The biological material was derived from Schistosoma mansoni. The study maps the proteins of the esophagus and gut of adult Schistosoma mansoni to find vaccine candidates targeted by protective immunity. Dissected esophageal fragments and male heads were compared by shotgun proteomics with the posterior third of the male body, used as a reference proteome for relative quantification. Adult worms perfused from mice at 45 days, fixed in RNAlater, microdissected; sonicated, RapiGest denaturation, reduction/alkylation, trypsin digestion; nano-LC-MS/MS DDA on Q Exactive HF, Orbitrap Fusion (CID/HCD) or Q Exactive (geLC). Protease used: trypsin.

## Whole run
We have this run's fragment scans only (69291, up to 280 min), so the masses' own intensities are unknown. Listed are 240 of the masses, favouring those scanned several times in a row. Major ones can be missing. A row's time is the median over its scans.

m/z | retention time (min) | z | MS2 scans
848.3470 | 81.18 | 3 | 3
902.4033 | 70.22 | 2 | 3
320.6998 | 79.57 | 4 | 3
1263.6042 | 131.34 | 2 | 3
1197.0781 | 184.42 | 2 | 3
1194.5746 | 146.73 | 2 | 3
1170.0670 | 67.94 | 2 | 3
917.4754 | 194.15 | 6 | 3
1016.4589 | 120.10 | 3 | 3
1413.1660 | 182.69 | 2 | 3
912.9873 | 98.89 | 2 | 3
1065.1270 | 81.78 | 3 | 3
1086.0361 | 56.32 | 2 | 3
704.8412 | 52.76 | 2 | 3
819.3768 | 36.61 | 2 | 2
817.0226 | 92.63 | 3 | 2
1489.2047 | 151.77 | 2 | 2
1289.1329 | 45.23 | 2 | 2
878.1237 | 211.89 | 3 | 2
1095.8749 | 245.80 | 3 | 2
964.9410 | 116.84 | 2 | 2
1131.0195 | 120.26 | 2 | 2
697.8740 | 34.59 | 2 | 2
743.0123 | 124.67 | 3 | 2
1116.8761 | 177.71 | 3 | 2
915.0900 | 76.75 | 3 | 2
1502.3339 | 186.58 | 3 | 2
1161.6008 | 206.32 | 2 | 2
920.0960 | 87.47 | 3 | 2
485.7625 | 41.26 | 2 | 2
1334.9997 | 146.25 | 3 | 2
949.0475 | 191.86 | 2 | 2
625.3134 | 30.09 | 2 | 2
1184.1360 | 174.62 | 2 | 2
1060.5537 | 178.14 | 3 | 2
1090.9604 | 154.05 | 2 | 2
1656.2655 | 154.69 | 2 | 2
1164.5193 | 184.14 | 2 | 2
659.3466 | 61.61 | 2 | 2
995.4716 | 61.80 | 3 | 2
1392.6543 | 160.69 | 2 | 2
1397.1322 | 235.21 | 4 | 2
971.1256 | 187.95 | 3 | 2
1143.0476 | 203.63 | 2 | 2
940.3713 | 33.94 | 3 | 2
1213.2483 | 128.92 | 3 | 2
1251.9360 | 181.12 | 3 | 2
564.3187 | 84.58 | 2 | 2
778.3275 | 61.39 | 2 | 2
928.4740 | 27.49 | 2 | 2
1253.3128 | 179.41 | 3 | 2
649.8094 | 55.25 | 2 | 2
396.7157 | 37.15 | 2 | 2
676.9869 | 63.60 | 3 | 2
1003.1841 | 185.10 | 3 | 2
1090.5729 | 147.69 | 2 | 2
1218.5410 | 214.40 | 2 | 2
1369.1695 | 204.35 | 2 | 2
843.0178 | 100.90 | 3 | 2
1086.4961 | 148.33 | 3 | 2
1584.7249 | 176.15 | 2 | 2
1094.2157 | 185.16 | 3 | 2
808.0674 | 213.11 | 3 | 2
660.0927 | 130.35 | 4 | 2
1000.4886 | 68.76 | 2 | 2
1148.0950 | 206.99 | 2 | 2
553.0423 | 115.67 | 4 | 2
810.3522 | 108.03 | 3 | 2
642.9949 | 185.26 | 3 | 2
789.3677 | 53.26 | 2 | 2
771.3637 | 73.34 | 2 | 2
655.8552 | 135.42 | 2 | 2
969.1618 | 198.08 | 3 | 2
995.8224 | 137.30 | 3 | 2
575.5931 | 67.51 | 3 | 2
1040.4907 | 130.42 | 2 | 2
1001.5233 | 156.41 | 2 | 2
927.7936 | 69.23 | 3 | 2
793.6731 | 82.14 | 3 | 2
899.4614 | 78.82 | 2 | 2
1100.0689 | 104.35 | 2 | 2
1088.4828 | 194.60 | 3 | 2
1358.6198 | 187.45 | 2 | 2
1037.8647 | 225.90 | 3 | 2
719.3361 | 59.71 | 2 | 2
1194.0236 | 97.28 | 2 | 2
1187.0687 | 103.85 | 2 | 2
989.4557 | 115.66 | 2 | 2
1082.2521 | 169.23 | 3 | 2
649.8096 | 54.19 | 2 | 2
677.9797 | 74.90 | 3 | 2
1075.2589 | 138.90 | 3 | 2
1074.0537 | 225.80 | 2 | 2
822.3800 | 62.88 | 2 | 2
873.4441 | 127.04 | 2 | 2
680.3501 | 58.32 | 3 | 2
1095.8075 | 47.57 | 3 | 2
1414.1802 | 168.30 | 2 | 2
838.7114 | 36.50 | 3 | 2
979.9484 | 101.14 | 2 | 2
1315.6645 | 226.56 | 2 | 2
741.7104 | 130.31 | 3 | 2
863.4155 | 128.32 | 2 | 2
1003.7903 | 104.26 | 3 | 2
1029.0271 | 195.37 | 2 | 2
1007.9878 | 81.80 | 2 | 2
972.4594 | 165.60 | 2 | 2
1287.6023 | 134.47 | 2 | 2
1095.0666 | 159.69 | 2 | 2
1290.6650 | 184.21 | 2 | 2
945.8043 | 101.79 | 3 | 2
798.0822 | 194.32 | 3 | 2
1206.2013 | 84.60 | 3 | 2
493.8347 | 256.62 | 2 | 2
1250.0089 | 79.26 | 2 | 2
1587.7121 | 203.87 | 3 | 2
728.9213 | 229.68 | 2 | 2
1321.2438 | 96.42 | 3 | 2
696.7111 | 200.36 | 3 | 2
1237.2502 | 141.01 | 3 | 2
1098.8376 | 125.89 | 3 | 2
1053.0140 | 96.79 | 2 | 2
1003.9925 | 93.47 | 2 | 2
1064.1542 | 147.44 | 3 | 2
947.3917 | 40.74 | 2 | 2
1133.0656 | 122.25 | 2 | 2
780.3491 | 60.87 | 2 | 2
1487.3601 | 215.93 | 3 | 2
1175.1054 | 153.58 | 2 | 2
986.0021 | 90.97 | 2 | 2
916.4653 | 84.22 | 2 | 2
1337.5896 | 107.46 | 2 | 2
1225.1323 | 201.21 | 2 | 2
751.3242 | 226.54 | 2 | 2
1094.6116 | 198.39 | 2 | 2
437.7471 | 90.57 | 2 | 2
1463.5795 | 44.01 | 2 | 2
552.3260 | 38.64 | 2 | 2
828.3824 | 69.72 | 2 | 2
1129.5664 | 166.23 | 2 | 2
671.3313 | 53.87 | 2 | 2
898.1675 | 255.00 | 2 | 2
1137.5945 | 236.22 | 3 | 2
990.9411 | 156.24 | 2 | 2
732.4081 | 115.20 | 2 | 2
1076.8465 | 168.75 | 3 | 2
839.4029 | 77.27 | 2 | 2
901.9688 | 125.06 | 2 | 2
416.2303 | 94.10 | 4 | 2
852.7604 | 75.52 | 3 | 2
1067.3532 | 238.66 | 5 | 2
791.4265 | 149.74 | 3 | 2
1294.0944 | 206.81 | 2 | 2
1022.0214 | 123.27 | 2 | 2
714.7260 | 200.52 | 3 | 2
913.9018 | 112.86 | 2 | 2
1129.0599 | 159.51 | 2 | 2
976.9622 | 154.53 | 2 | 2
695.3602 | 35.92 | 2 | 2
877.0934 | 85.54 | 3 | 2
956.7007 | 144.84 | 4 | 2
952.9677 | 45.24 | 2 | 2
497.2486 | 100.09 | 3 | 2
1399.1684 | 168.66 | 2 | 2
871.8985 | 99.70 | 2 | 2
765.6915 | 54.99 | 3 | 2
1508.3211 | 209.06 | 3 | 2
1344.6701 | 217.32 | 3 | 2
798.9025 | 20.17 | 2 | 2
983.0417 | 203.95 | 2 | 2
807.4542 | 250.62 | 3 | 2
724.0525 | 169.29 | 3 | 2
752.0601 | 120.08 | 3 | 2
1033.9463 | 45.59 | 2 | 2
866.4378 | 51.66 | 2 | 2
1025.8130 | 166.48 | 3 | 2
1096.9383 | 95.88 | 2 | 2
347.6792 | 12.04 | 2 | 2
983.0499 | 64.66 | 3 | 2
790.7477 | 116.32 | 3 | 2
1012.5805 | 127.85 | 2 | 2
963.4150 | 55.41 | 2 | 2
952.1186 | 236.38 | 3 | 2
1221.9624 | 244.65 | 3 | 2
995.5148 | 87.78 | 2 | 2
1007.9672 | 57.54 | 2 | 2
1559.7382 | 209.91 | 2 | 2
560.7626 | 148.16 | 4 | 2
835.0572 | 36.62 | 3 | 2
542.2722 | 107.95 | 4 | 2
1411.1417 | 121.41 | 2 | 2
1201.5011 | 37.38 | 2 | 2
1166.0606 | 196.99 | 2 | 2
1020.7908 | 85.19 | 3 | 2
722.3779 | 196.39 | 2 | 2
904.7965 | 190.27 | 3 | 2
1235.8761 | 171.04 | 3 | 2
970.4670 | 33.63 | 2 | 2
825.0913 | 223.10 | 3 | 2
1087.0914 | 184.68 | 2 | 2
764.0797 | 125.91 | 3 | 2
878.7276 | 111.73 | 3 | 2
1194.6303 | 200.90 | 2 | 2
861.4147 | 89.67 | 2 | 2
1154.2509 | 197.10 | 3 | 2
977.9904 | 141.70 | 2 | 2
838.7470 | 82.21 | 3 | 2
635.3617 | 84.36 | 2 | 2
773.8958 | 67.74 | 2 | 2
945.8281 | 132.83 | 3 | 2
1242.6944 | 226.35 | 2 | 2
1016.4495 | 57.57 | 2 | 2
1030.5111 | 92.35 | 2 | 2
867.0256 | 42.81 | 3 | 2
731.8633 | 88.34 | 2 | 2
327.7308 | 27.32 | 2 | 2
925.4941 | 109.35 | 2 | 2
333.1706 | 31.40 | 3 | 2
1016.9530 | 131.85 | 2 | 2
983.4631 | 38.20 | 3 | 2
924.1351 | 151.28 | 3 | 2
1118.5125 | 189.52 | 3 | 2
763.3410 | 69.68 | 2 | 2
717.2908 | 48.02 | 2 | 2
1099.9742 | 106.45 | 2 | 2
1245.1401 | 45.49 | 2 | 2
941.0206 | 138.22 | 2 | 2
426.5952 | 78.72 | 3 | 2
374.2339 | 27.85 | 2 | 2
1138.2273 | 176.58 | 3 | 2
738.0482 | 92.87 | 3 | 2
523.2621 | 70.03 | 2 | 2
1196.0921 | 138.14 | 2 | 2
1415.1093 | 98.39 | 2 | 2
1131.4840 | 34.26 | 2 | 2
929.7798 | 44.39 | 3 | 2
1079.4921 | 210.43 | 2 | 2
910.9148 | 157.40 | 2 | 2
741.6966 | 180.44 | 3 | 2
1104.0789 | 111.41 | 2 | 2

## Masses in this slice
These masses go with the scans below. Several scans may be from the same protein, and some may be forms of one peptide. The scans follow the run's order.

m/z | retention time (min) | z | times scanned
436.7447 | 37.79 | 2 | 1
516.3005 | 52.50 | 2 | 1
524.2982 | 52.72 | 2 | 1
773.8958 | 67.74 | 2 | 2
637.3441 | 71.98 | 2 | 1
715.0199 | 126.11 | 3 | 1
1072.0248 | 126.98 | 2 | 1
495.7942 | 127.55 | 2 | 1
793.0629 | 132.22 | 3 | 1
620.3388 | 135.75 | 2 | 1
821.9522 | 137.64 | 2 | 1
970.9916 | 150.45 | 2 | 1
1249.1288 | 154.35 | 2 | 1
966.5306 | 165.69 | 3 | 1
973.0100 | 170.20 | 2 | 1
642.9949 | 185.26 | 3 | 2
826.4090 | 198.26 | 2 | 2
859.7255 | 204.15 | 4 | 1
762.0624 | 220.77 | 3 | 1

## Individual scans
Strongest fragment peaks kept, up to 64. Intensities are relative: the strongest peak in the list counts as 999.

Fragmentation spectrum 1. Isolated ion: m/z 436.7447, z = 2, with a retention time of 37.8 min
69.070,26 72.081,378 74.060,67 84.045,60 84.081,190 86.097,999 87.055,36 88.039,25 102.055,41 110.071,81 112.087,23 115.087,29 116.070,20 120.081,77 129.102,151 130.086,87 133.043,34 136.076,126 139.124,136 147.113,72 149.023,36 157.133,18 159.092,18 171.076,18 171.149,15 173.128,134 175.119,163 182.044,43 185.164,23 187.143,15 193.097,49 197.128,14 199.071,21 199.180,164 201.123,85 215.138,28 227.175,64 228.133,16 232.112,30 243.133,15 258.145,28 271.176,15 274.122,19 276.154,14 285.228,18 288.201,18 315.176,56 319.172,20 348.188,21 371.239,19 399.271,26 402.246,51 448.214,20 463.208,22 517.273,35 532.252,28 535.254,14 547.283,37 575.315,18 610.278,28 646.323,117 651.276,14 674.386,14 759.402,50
Interpretation: ILEDNLR
Probability correct: 95%
Could also be: n/a
From: ATP-binding cassette, sub-family E (Oabp),member, putative (A0A3Q0KKN9)
Ion assignments: 175.119 [y1], 288.201 [y2], 402.246 [y3], 517.273 [y4], 646.323 [y5], 759.402 [y6], 227.175 [b2], 271.176 [y2-17], 199.180 [a2], 84.045 [immonium E-18], 86.097 [immonium L/I], 87.055 [immonium N], 88.039 [immonium D], 102.055 [immonium E], 112.087 [immonium R-17]

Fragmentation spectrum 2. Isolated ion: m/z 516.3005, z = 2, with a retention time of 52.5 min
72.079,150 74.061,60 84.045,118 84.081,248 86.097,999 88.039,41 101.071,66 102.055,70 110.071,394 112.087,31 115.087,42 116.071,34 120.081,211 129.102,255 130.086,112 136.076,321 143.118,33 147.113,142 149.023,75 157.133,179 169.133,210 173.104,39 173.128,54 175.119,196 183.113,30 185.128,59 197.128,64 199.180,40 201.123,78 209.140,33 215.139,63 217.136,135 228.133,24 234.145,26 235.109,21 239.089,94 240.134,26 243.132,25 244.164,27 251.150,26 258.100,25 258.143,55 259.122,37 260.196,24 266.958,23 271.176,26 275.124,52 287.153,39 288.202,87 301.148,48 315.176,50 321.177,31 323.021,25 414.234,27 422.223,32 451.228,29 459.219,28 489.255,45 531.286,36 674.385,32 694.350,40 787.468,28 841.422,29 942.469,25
Interpretation: LMLTQAVQK
Probability correct: 90%
Could also be: n/a
From: Eukaryotic translation initiation factor 3 subunit H (A0A3Q0KV84)
Ion assignments: 147.113 [y1], 674.385 [y6], 787.468 [y7], 129.102 [y1-18], 130.086 [y1-17], 258.143 [y2-17], 217.136 [a2], 301.148 [int TQA], 414.234 [int LTQA], 72.079 [immonium V], 74.061 [immonium T], 84.045 [immonium Q-17], 84.081 [immonium K-17], 86.097 [immonium L/I], 101.071 [immonium Q]

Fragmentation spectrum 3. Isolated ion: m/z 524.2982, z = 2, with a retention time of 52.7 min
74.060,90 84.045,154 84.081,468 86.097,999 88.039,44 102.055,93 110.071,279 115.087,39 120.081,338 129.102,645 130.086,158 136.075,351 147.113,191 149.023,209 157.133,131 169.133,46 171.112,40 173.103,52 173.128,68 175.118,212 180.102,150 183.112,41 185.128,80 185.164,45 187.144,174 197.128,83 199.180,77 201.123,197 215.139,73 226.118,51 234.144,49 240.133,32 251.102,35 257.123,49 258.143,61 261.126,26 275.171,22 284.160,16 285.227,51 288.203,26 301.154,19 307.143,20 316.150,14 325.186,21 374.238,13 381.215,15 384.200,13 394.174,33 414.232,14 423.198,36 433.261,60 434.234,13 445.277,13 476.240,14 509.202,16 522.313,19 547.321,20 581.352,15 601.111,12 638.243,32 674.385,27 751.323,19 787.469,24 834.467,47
Compared with scan 2, this peptide measures about 16.00 Da heavier. Recurring here: that scan's y1, y6 and y7.
Interpretation: LM(ox)LTQAVQK
Probability correct: 99%
Could also be: n/a
From: Eukaryotic translation initiation factor 3 subunit H (A0A3Q0KV84)
Ion assignments: 147.113 [y1], 275.171 [y2], 374.238 [y3], 445.277 [y4], 674.385 [y6], 787.469 [y7], 261.126 [b2], 129.102 [y1-18], 130.086 [y1-17], 258.143 [y2-17], 197.128 [b2-64], 414.232 [int LTQA], 74.060 [immonium T], 84.045 [immonium Q-17], 84.081 [immonium K-17], 86.097 [immonium L/I]

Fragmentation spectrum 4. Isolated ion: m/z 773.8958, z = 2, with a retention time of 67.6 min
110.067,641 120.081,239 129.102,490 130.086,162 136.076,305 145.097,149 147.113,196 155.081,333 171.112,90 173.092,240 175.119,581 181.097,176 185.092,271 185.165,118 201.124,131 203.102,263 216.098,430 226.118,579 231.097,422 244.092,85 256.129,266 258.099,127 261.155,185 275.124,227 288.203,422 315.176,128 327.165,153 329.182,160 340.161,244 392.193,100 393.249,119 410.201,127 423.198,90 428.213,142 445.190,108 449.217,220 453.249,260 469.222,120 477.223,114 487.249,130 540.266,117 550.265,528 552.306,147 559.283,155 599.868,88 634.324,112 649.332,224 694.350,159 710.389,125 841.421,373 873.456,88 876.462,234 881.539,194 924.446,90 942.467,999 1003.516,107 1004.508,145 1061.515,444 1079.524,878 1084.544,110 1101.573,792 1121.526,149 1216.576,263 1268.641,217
Interpretation: ATATTPQNLVTGMNK
Probability correct: 99%
Could also be: n/a
From: ATP-binding cassette, sub-family E (Oabp),member, putative (A0A3Q0KKN9)
Ion assignments: 147.113 [y1], 261.155 [y2], 392.193 [y3], 449.217 [y4], 550.265 [y5], 649.332 [y6], 876.462 [y8], 1101.573 [y10], 173.092 [b2], 129.102 [y1-18], 130.086 [y1-17], 1084.544 [y10-17], 155.081 [b2-18], 226.118 [b3-18], 327.165 [b4-18], 428.213 [b5-18], 145.097 [a2], 340.161 [int PQN]

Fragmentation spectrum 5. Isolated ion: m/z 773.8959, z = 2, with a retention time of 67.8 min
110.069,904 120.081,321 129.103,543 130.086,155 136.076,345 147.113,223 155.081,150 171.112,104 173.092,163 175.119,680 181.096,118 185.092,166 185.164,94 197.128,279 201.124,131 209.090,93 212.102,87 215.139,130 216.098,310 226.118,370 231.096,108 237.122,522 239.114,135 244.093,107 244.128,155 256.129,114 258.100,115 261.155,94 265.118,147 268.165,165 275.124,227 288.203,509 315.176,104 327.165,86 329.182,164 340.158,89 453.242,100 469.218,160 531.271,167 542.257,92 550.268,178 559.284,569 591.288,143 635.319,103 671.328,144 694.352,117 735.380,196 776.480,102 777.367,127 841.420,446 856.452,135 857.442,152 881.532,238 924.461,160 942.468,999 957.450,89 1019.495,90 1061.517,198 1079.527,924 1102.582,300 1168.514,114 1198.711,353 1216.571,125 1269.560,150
Same precursor as scan 4 and at about the same time. Shared peaks include scan 4's b2, y1, y2 and y5.
Interpretation: ATATTPQNLVTGMNK
Probability correct: 90%
Could also be: LTAANGYPSIPNSNK, 5%
From: ATP-binding cassette, sub-family E (Oabp),member, putative (A0A3Q0KKN9)
Ion assignments, taking the likeliest candidate: 147.113 [y1], 261.155 [y2], 550.268 [y5], 173.092 [b2], 244.128 [b3], 671.328 [b7], 129.103 [y1-18], 130.086 [y1-17], 155.081 [b2-18], 226.118 [b3-18], 327.165 [b4-18]

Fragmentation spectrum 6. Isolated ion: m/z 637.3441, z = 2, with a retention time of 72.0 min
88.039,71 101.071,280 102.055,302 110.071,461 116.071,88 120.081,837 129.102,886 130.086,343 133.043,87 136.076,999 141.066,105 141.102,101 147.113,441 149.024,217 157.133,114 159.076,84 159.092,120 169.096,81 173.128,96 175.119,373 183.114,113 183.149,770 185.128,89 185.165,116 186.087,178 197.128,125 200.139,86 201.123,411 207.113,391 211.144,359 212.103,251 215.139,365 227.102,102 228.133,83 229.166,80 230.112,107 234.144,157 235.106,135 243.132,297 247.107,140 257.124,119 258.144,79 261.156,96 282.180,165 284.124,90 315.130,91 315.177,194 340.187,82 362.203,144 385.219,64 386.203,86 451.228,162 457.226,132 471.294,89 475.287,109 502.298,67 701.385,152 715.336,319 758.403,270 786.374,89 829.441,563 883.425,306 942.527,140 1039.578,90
Interpretation: AYPLAGPELTNK
Probability correct: 99%
Could also be: n/a
From: Ribonucloprotein (G4LXZ2)
Ion assignments: 147.113 [y1], 261.156 [y2], 362.203 [y3], 475.287 [y4], 701.385 [y6], 758.403 [y7], 829.441 [y8], 942.527 [y9], 1039.578 [y10], 235.106 [b2], 129.102 [y1-18], 130.086 [y1-17], 207.113 [a2], 282.180 [int PLA], 284.124 [int GPE], 340.187 [int PEL], 102.055 [immonium E], 136.076 [immonium Y]

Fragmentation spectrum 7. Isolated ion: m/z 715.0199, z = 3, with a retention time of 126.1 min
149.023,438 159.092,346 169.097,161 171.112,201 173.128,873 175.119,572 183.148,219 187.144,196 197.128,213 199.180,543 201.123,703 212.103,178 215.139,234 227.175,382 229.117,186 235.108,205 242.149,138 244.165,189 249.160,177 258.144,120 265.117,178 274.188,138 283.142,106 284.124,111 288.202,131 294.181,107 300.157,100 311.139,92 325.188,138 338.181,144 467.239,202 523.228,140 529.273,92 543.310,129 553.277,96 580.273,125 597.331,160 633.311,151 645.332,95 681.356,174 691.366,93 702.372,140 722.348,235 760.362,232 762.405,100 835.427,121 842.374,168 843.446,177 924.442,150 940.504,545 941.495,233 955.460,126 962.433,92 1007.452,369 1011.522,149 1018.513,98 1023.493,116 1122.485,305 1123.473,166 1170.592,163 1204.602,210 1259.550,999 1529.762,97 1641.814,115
Interpretation: SLLAGLETVHDYQYSYQR
Probability correct: 90%
Could also be: n/a
From: Eukaryotic translation initiation factor 3 subunit H (A0A3Q0KV84)
Ion assignments: 175.119 [y1], 553.277 [y4], 1007.452 [y7], 1122.485 [y8], 1259.550 [y9], 201.123 [b2], 173.128 [a2], 242.149 [int LAG], 300.157 [int GLE], 338.181 [int TVH]

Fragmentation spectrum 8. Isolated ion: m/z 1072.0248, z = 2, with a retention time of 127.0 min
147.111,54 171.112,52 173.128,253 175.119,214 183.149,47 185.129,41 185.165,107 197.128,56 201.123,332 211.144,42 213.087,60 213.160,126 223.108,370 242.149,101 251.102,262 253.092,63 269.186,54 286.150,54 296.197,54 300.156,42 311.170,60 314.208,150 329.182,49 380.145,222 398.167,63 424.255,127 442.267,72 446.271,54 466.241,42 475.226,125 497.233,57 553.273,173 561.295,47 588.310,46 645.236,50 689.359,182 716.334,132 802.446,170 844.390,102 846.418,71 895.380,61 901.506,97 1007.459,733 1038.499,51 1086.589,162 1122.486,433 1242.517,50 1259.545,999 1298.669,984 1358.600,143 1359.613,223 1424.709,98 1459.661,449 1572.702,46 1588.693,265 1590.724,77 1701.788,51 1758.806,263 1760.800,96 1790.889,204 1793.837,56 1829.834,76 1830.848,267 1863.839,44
The same neutral mass as scan 7, at another charge. Shared peaks include scan 7's b2, y1, y4, y7, y8 and y9.
Interpretation: SLLAGLETVHDYQYSYQR
Probability correct: 99%
Could also be: n/a
From: Eukaryotic translation initiation factor 3 subunit H (A0A3Q0KV84)
Ion assignments: 175.119 [y1], 466.241 [y3], 553.273 [y4], 716.334 [y5], 844.390 [y6], 1007.459 [y7], 1122.486 [y8], 1259.545 [y9], 1459.661 [y11], 1588.693 [y12], 1701.788 [y13], 1758.806 [y14], 1829.834 [y15], 201.123 [b2], 314.208 [b3], 442.267 [b5], 286.150 [y2-17], 1242.517 [y9-17], 296.197 [b3-18], 424.255 [b5-18], 173.128 [a2], 171.112 [int GL], 185.129 [int LA], 223.108 [int YS-28], 242.149 [int LAG], 251.102 [int YS], 253.092 [int HD], 300.156 [int GLE]

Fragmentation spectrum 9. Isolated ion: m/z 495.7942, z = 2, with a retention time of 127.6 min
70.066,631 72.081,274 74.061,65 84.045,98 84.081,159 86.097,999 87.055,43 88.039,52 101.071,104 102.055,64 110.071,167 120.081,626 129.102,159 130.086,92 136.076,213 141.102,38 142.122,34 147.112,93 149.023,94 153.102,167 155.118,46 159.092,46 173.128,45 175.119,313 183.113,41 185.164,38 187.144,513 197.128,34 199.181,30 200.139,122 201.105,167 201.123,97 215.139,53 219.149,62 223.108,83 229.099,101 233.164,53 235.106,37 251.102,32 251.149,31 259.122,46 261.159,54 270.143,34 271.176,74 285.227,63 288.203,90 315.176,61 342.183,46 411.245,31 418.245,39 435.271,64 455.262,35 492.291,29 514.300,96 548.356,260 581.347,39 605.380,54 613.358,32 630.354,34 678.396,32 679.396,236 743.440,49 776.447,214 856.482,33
Interpretation: TIPMLFIR
Probability correct: 99%
Could also be: n/a
From: U6 snRNA-associated Sm-like protein LSm3 (LSM3, G4V9Z3)
Ion assignments: 175.119 [y1], 288.203 [y2], 435.271 [y3], 548.356 [y4], 679.396 [y5], 776.447 [y6], 215.139 [b2], 271.176 [y2-17], 418.245 [y3-17], 197.128 [b2-18], 74.061 [a1], 187.144 [a2], 201.105 [int PM-28], 229.099 [int PM], 233.164 [int LF-28], 261.159 [int LF], 342.183 [int IPM], 70.066 [immonium P], 86.097 [immonium L/I], 120.081 [immonium F]

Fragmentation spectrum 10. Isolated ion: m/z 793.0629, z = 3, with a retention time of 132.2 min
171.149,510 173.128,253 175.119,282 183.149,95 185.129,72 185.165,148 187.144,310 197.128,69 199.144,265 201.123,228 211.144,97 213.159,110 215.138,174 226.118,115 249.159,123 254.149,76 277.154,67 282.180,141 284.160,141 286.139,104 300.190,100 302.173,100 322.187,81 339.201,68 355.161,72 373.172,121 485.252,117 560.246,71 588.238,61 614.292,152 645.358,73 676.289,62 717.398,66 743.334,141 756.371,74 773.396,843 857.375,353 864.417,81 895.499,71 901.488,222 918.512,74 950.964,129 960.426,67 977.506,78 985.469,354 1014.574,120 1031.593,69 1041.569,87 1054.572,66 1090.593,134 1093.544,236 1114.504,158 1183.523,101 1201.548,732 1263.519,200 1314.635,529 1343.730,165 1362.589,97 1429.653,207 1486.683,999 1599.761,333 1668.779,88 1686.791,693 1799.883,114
Interpretation: DSFTHPQFSTDVLKPLQMER picked at isotope +1
Probability correct: 90%
Could also be: n/a
From: ATP-binding cassette, sub-family E (Oabp),member, putative (A0A3Q0KKN9)
Ion assignments: 175.119 [y1], 773.396 [y6], 901.488 [y7], 1014.574 [y8], 588.238 [b5], 960.426 [b8], 1263.519 [b11], 1362.589 [b12], 756.371 [y6-17], 560.246 [a5]

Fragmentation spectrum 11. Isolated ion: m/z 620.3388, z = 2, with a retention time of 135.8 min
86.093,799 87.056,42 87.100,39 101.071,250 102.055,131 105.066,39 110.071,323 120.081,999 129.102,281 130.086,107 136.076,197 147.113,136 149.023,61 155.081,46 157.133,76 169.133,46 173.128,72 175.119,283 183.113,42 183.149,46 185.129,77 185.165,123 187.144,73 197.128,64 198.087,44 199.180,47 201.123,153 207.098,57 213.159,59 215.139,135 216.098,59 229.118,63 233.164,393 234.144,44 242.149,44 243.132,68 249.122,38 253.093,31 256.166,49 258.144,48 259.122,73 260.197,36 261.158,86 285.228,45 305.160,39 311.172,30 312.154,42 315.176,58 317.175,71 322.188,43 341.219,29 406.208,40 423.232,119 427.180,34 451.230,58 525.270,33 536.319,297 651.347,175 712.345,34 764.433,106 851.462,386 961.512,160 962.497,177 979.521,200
Interpretation: FLQSLDITFR
Probability correct: 99%
Could also be: n/a
From: ATP-binding cassette, sub-family E (Oabp),member, putative (A0A3Q0KKN9)
Ion assignments: 175.119 [y1], 322.188 [y2], 423.232 [y3], 536.319 [y4], 651.347 [y5], 764.433 [y6], 851.462 [y7], 979.521 [y8], 261.158 [b2], 305.160 [y2-17], 406.208 [y3-17], 317.175 [y5-18^2], 961.512 [y8-18], 962.497 [y8-17], 233.164 [a2], 173.128 [int SL-28], 183.113 [int SL-18], 187.144 [int IT-28], 197.128 [int IT-18], 198.087 [int QS-18], 201.123 [int SL], 215.139 [int IT], 216.098 [int QS], 229.118 [int LD], 242.149 [int LQ], 249.122 [int TF], 101.071 [immonium Q], 120.081 [immonium F]

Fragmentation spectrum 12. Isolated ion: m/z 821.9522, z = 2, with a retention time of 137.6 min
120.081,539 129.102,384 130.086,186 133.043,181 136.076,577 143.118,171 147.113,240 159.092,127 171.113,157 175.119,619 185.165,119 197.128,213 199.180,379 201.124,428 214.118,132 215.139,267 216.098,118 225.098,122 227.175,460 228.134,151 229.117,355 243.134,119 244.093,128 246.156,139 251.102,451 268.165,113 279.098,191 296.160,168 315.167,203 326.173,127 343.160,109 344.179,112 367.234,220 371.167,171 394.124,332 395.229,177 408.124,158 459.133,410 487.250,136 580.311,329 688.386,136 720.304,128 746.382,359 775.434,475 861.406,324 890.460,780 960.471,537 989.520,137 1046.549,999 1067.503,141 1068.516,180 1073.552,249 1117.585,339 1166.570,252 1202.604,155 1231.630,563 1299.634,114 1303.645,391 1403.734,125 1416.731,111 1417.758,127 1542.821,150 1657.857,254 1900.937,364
Interpretation: ILLTEIVDNQELSR
Probability correct: 99%
Could also be: n/a
From: Eukaryotic translation initiation factor 3 subunit H (A0A3Q0KV84)
Ion assignments: 175.119 [y1], 746.382 [y6], 861.406 [y7], 960.471 [y8], 1073.552 [y9], 1202.604 [y10], 1303.645 [y11], 1416.731 [y12], 227.175 [b2], 487.250 [y4-17], 199.180 [a2], 326.173 [int LTE-18], 344.179 [int LTE]

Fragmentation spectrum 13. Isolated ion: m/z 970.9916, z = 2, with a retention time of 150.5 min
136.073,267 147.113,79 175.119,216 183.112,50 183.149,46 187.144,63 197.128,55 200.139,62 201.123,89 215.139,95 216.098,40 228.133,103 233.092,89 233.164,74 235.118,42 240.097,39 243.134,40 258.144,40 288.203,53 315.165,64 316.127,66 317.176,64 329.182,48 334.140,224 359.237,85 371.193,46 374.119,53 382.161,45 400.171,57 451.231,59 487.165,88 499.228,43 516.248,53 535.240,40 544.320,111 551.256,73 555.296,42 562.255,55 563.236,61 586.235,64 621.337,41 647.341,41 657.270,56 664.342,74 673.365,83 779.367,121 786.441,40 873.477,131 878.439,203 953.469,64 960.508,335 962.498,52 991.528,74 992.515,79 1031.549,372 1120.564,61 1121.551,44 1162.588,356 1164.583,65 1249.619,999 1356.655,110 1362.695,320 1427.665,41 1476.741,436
Interpretation: YSTLNLSMASSLEQQLR
Probability correct: 99%
Could also be: n/a
From: Eukaryotic translation initiation factor 3 subunit H (A0A3Q0KV84)
Ion assignments: 175.119 [y1], 288.203 [y2], 544.320 [y4], 673.365 [y5], 786.441 [y6], 873.477 [y7], 960.508 [y8], 1031.549 [y9], 1162.588 [y10], 1249.619 [y11], 1362.695 [y12], 1476.741 [y13], 233.092 [b2-18], 334.140 [b3-18], 562.255 [b5-17], 183.112 [int LS-18], 187.144 [int TL-28], 197.128 [int TL-18], 200.139 [int LN-28], 201.123 [int LS], 215.139 [int TL], 228.133 [int LN], 243.134 [int LE], 315.165 [int NLS], 329.182 [int TLN], 371.193 [int LEQ], 136.073 [immonium Y]

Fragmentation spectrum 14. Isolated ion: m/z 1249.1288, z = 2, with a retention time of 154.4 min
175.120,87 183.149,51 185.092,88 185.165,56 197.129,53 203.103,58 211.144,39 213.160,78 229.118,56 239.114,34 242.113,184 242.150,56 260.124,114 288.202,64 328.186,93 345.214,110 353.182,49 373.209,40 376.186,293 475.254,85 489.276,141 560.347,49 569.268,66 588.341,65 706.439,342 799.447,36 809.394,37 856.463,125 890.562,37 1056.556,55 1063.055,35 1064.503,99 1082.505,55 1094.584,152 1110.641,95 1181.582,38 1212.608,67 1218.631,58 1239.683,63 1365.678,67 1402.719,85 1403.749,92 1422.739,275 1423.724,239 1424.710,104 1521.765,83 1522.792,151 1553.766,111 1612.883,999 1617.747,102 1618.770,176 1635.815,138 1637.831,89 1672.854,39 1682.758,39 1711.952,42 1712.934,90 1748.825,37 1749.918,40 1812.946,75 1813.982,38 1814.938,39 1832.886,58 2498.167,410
Interpretation: QLQTDYLNVGFYQAGPGGVSINR
Probability correct: 98%
Could also be: n/a
From: Eukaryotic translation initiation factor 3 subunit H (A0A3Q0KV84)
Ion assignments: 175.120 [y1], 489.276 [y4], 588.341 [y5], 799.447 [y8], 856.463 [y9], 1218.631 [y12], 1365.678 [y13], 1422.739 [y14], 1521.765 [y15], 1635.815 [y16], 242.150 [b2], 1618.770 [y16-17], 353.182 [b3-17], 1424.710 [b12-18]

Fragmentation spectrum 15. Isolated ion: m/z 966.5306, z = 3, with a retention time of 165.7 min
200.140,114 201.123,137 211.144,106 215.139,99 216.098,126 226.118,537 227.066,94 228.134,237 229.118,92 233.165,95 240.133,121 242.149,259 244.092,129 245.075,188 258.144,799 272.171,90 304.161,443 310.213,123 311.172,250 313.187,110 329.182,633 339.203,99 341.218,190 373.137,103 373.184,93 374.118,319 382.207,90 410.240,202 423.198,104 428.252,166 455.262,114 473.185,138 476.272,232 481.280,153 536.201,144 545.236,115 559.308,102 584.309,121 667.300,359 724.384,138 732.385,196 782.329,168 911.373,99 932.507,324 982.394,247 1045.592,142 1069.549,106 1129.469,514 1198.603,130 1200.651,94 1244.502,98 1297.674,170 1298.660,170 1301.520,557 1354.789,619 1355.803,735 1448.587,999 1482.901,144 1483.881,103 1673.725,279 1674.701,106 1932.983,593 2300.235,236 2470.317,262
Interpretation: SVAAVAVTDSEGSQLKPLVISIQQSIEK
Probability correct: 90%
Could also be: n/a
From: Ribonucloprotein (G4LXZ2)
Ion assignments: 476.272 [y4], 732.385 [y6], 932.507 [y8], 1045.592 [y9], 1354.789 [y12], 1482.901 [y13], 2300.235 [y21], 2470.317 [y23], 258.144 [b3], 329.182 [b4], 428.252 [b5], 240.133 [b3-18], 311.172 [b4-18], 410.240 [b5-18], 481.280 [b6-18], 242.149 [int VAA], 310.213 [int PLV], 313.187 [int AAVA], 341.218 [int VAAV], 1355.803 [y12 isotope]

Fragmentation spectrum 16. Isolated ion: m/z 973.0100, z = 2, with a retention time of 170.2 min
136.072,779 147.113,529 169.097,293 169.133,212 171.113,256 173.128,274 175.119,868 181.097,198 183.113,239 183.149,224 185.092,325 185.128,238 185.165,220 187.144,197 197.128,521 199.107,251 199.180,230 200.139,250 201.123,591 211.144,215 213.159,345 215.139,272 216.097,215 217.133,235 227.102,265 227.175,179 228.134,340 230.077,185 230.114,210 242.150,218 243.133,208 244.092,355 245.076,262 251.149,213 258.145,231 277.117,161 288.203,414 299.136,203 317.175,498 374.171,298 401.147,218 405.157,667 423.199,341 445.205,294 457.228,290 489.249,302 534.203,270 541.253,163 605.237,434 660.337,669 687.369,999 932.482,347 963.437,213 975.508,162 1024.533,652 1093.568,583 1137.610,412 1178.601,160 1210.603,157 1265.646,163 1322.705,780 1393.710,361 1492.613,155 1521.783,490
Interpretation: C(cam)PFEAISIINLPSNLEK
Probability correct: 90%
Could also be: n/a
From: ATP-binding cassette, sub-family E (Oabp),member, putative (A0A3Q0KKN9)
Ion assignments: 147.113 [y1], 687.369 [y6], 405.157 [b3], 534.203 [b4], 605.237 [b5], 258.145 [y2-18]

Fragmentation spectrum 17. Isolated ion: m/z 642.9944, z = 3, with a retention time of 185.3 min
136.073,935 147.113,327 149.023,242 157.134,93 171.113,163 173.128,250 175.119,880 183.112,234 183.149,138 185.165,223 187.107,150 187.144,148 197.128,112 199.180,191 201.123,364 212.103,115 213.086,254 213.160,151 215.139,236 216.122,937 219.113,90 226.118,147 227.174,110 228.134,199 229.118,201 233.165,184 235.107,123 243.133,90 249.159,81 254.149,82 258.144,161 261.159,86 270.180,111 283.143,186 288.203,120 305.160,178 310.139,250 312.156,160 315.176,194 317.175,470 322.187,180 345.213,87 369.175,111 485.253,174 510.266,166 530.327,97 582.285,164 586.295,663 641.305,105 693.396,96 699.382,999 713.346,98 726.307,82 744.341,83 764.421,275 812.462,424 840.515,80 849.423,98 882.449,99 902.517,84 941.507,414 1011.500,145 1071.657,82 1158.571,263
Interpretation: FKNPPDWTEILTYFR
Probability correct: 99%
Could also be: n/a
From: ATP-binding cassette, sub-family E (Oabp),member, putative (A0A3Q0KKN9)
Ion assignments: 175.119 [y1], 322.187 [y2], 485.253 [y3], 243.133 [y3^2], 586.295 [y4], 699.382 [y5], 812.462 [y6], 941.507 [y7], 305.160 [y2-17], 713.346 [b12-17^2], 310.139 [int PPD], 726.307 [int PPDWTE]

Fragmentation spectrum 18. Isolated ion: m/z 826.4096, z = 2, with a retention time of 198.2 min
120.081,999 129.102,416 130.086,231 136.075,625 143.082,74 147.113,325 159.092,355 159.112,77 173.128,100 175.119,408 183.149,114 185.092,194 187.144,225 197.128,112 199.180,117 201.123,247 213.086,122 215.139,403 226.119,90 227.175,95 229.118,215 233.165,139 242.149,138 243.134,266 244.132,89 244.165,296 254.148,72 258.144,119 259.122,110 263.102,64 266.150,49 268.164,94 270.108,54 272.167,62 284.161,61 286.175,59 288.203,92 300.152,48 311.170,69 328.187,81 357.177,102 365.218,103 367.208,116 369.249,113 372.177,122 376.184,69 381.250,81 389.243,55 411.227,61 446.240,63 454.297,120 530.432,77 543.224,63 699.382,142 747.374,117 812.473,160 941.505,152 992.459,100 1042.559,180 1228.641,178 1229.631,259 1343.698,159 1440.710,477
Compared with scan 17, this peptide measures about 275.16 Da lighter. Recurring here: that scan's y1, y5, y6 and y7.
Interpretation: NPPDWTEILTYFR
Probability correct: 99%
Could also be: n/a
From: ATP-binding cassette, sub-family E (Oabp),member, putative (A0A3Q0KKN9)
Ion assignments: 175.119 [y1], 699.382 [y5], 812.473 [y6], 941.505 [y7], 1042.559 [y8], 1228.641 [y9], 1440.710 [y11], 120.081 [immonium F], 136.075 [immonium Y], 159.092 [immonium W]

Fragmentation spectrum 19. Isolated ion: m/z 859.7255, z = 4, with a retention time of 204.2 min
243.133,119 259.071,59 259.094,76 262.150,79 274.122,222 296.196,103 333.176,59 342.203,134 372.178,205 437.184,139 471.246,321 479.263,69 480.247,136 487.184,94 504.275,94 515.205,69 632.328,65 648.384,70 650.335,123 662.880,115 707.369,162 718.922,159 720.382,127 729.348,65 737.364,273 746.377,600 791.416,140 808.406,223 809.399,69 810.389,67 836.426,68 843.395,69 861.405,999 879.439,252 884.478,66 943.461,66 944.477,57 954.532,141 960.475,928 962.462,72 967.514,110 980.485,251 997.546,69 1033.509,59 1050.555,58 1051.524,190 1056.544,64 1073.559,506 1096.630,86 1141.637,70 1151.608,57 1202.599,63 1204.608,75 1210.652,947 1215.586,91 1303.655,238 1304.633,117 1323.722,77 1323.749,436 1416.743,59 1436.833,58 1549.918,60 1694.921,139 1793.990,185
Relative to scan 12, the neutral mass is about 1792.98 Da heavier. Recurring here: scan 12's y6, y7, y8, y9, y10, y11 and y12.
Interpretation: VLEEIPVVIHNSHLVNILLTEIVDNQELSR
Probability correct: 90%
Could also be: n/a
From: Eukaryotic translation initiation factor 3 subunit H (A0A3Q0KV84)
Ion assignments: 262.150 [y2], 504.275 [y4], 746.377 [y6], 861.405 [y7], 960.475 [y8], 1073.559 [y9], 1202.599 [y10], 1303.655 [y11], 1416.743 [y12], 342.203 [b3], 471.246 [b4], 1793.990 [b16], 729.348 [y6-17], 843.395 [y7-18], 1056.544 [y9-17], 243.133 [int LE], 259.094 [int EE], 296.196 [int PVV], 372.178 [int LEE]

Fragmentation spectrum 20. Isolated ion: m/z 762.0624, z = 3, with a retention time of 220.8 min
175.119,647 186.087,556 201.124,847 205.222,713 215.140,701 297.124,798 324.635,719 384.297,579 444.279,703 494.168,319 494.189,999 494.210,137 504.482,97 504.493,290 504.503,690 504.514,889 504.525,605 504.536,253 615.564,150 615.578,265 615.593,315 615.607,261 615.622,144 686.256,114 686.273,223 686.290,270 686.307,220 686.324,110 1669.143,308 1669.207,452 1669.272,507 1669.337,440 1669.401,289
Interpretation: no peptide assigned

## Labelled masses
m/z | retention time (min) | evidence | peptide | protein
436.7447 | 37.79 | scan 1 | ILEDNLR | ATP-binding cassette, sub-family E (Oabp),member, putative (A0A3Q0KKN9)
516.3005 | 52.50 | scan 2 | LMLTQAVQK | Eukaryotic translation initiation factor 3 subunit H (A0A3Q0KV84)
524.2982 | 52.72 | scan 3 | LM(ox)LTQAVQK | Eukaryotic translation initiation factor 3 subunit H (A0A3Q0KV84)
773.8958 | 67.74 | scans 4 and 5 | ATATTPQNLVTGMNK | ATP-binding cassette, sub-family E (Oabp),member, putative (A0A3Q0KKN9)
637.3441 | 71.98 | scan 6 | AYPLAGPELTNK | Ribonucloprotein (G4LXZ2)
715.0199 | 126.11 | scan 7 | SLLAGLETVHDYQYSYQR | Eukaryotic translation initiation factor 3 subunit H (A0A3Q0KV84)
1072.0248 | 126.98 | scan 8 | SLLAGLETVHDYQYSYQR | Eukaryotic translation initiation factor 3 subunit H (A0A3Q0KV84)
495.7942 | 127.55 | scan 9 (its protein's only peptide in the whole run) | TIPMLFIR | LSM3 (rests on one peptide)
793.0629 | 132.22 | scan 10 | DSFTHPQFSTDVLKPLQMER picked at isotope +1 | ATP-binding cassette, sub-family E (Oabp),member, putative (A0A3Q0KKN9)
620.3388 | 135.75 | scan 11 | FLQSLDITFR | ATP-binding cassette, sub-family E (Oabp),member, putative (A0A3Q0KKN9)
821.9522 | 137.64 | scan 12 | ILLTEIVDNQELSR | Eukaryotic translation initiation factor 3 subunit H (A0A3Q0KV84)
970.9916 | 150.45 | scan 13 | YSTLNLSMASSLEQQLR | Eukaryotic translation initiation factor 3 subunit H (A0A3Q0KV84)
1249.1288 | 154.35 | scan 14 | QLQTDYLNVGFYQAGPGGVSINR | Eukaryotic translation initiation factor 3 subunit H (A0A3Q0KV84)
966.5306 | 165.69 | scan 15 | SVAAVAVTDSEGSQLKPLVISIQQSIEK | Ribonucloprotein (G4LXZ2)
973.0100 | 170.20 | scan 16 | C(cam)PFEAISIINLPSNLEK | ATP-binding cassette, sub-family E (Oabp),member, putative (A0A3Q0KKN9)
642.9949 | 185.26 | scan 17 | FKNPPDWTEILTYFR | ATP-binding cassette, sub-family E (Oabp),member, putative (A0A3Q0KKN9)
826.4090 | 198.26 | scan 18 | NPPDWTEILTYFR | ATP-binding cassette, sub-family E (Oabp),member, putative (A0A3Q0KKN9)
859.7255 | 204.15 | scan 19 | VLEEIPVVIHNSHLVNILLTEIVDNQELSR | Eukaryotic translation initiation factor 3 subunit H (A0A3Q0KV84)
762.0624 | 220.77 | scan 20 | unassigned | -

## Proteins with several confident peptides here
- Scans 1, 4, 5, 10, 11, 16, 17 and 18: 7 peptides of ATP-binding cassette, sub-family E (Oabp),member, putative (A0A3Q0KKN9). These scans cover residues 70-86, 139-153, 164-170, 439-458 and 548-572 of its 604 residues.
- Scans 2, 3, 7, 8, 12, 13, 14 and 19: 6 peptides of Eukaryotic translation initiation factor 3 subunit H (A0A3Q0KV84). These scans cover residues 87-109, 190-219, 243-277 and 331-339 of its 351 residues.
- Scans 6 and 15: 2 peptides of Ribonucloprotein (G4LXZ2). These scans cover residues 9-20 and 97-124 of its 127 residues.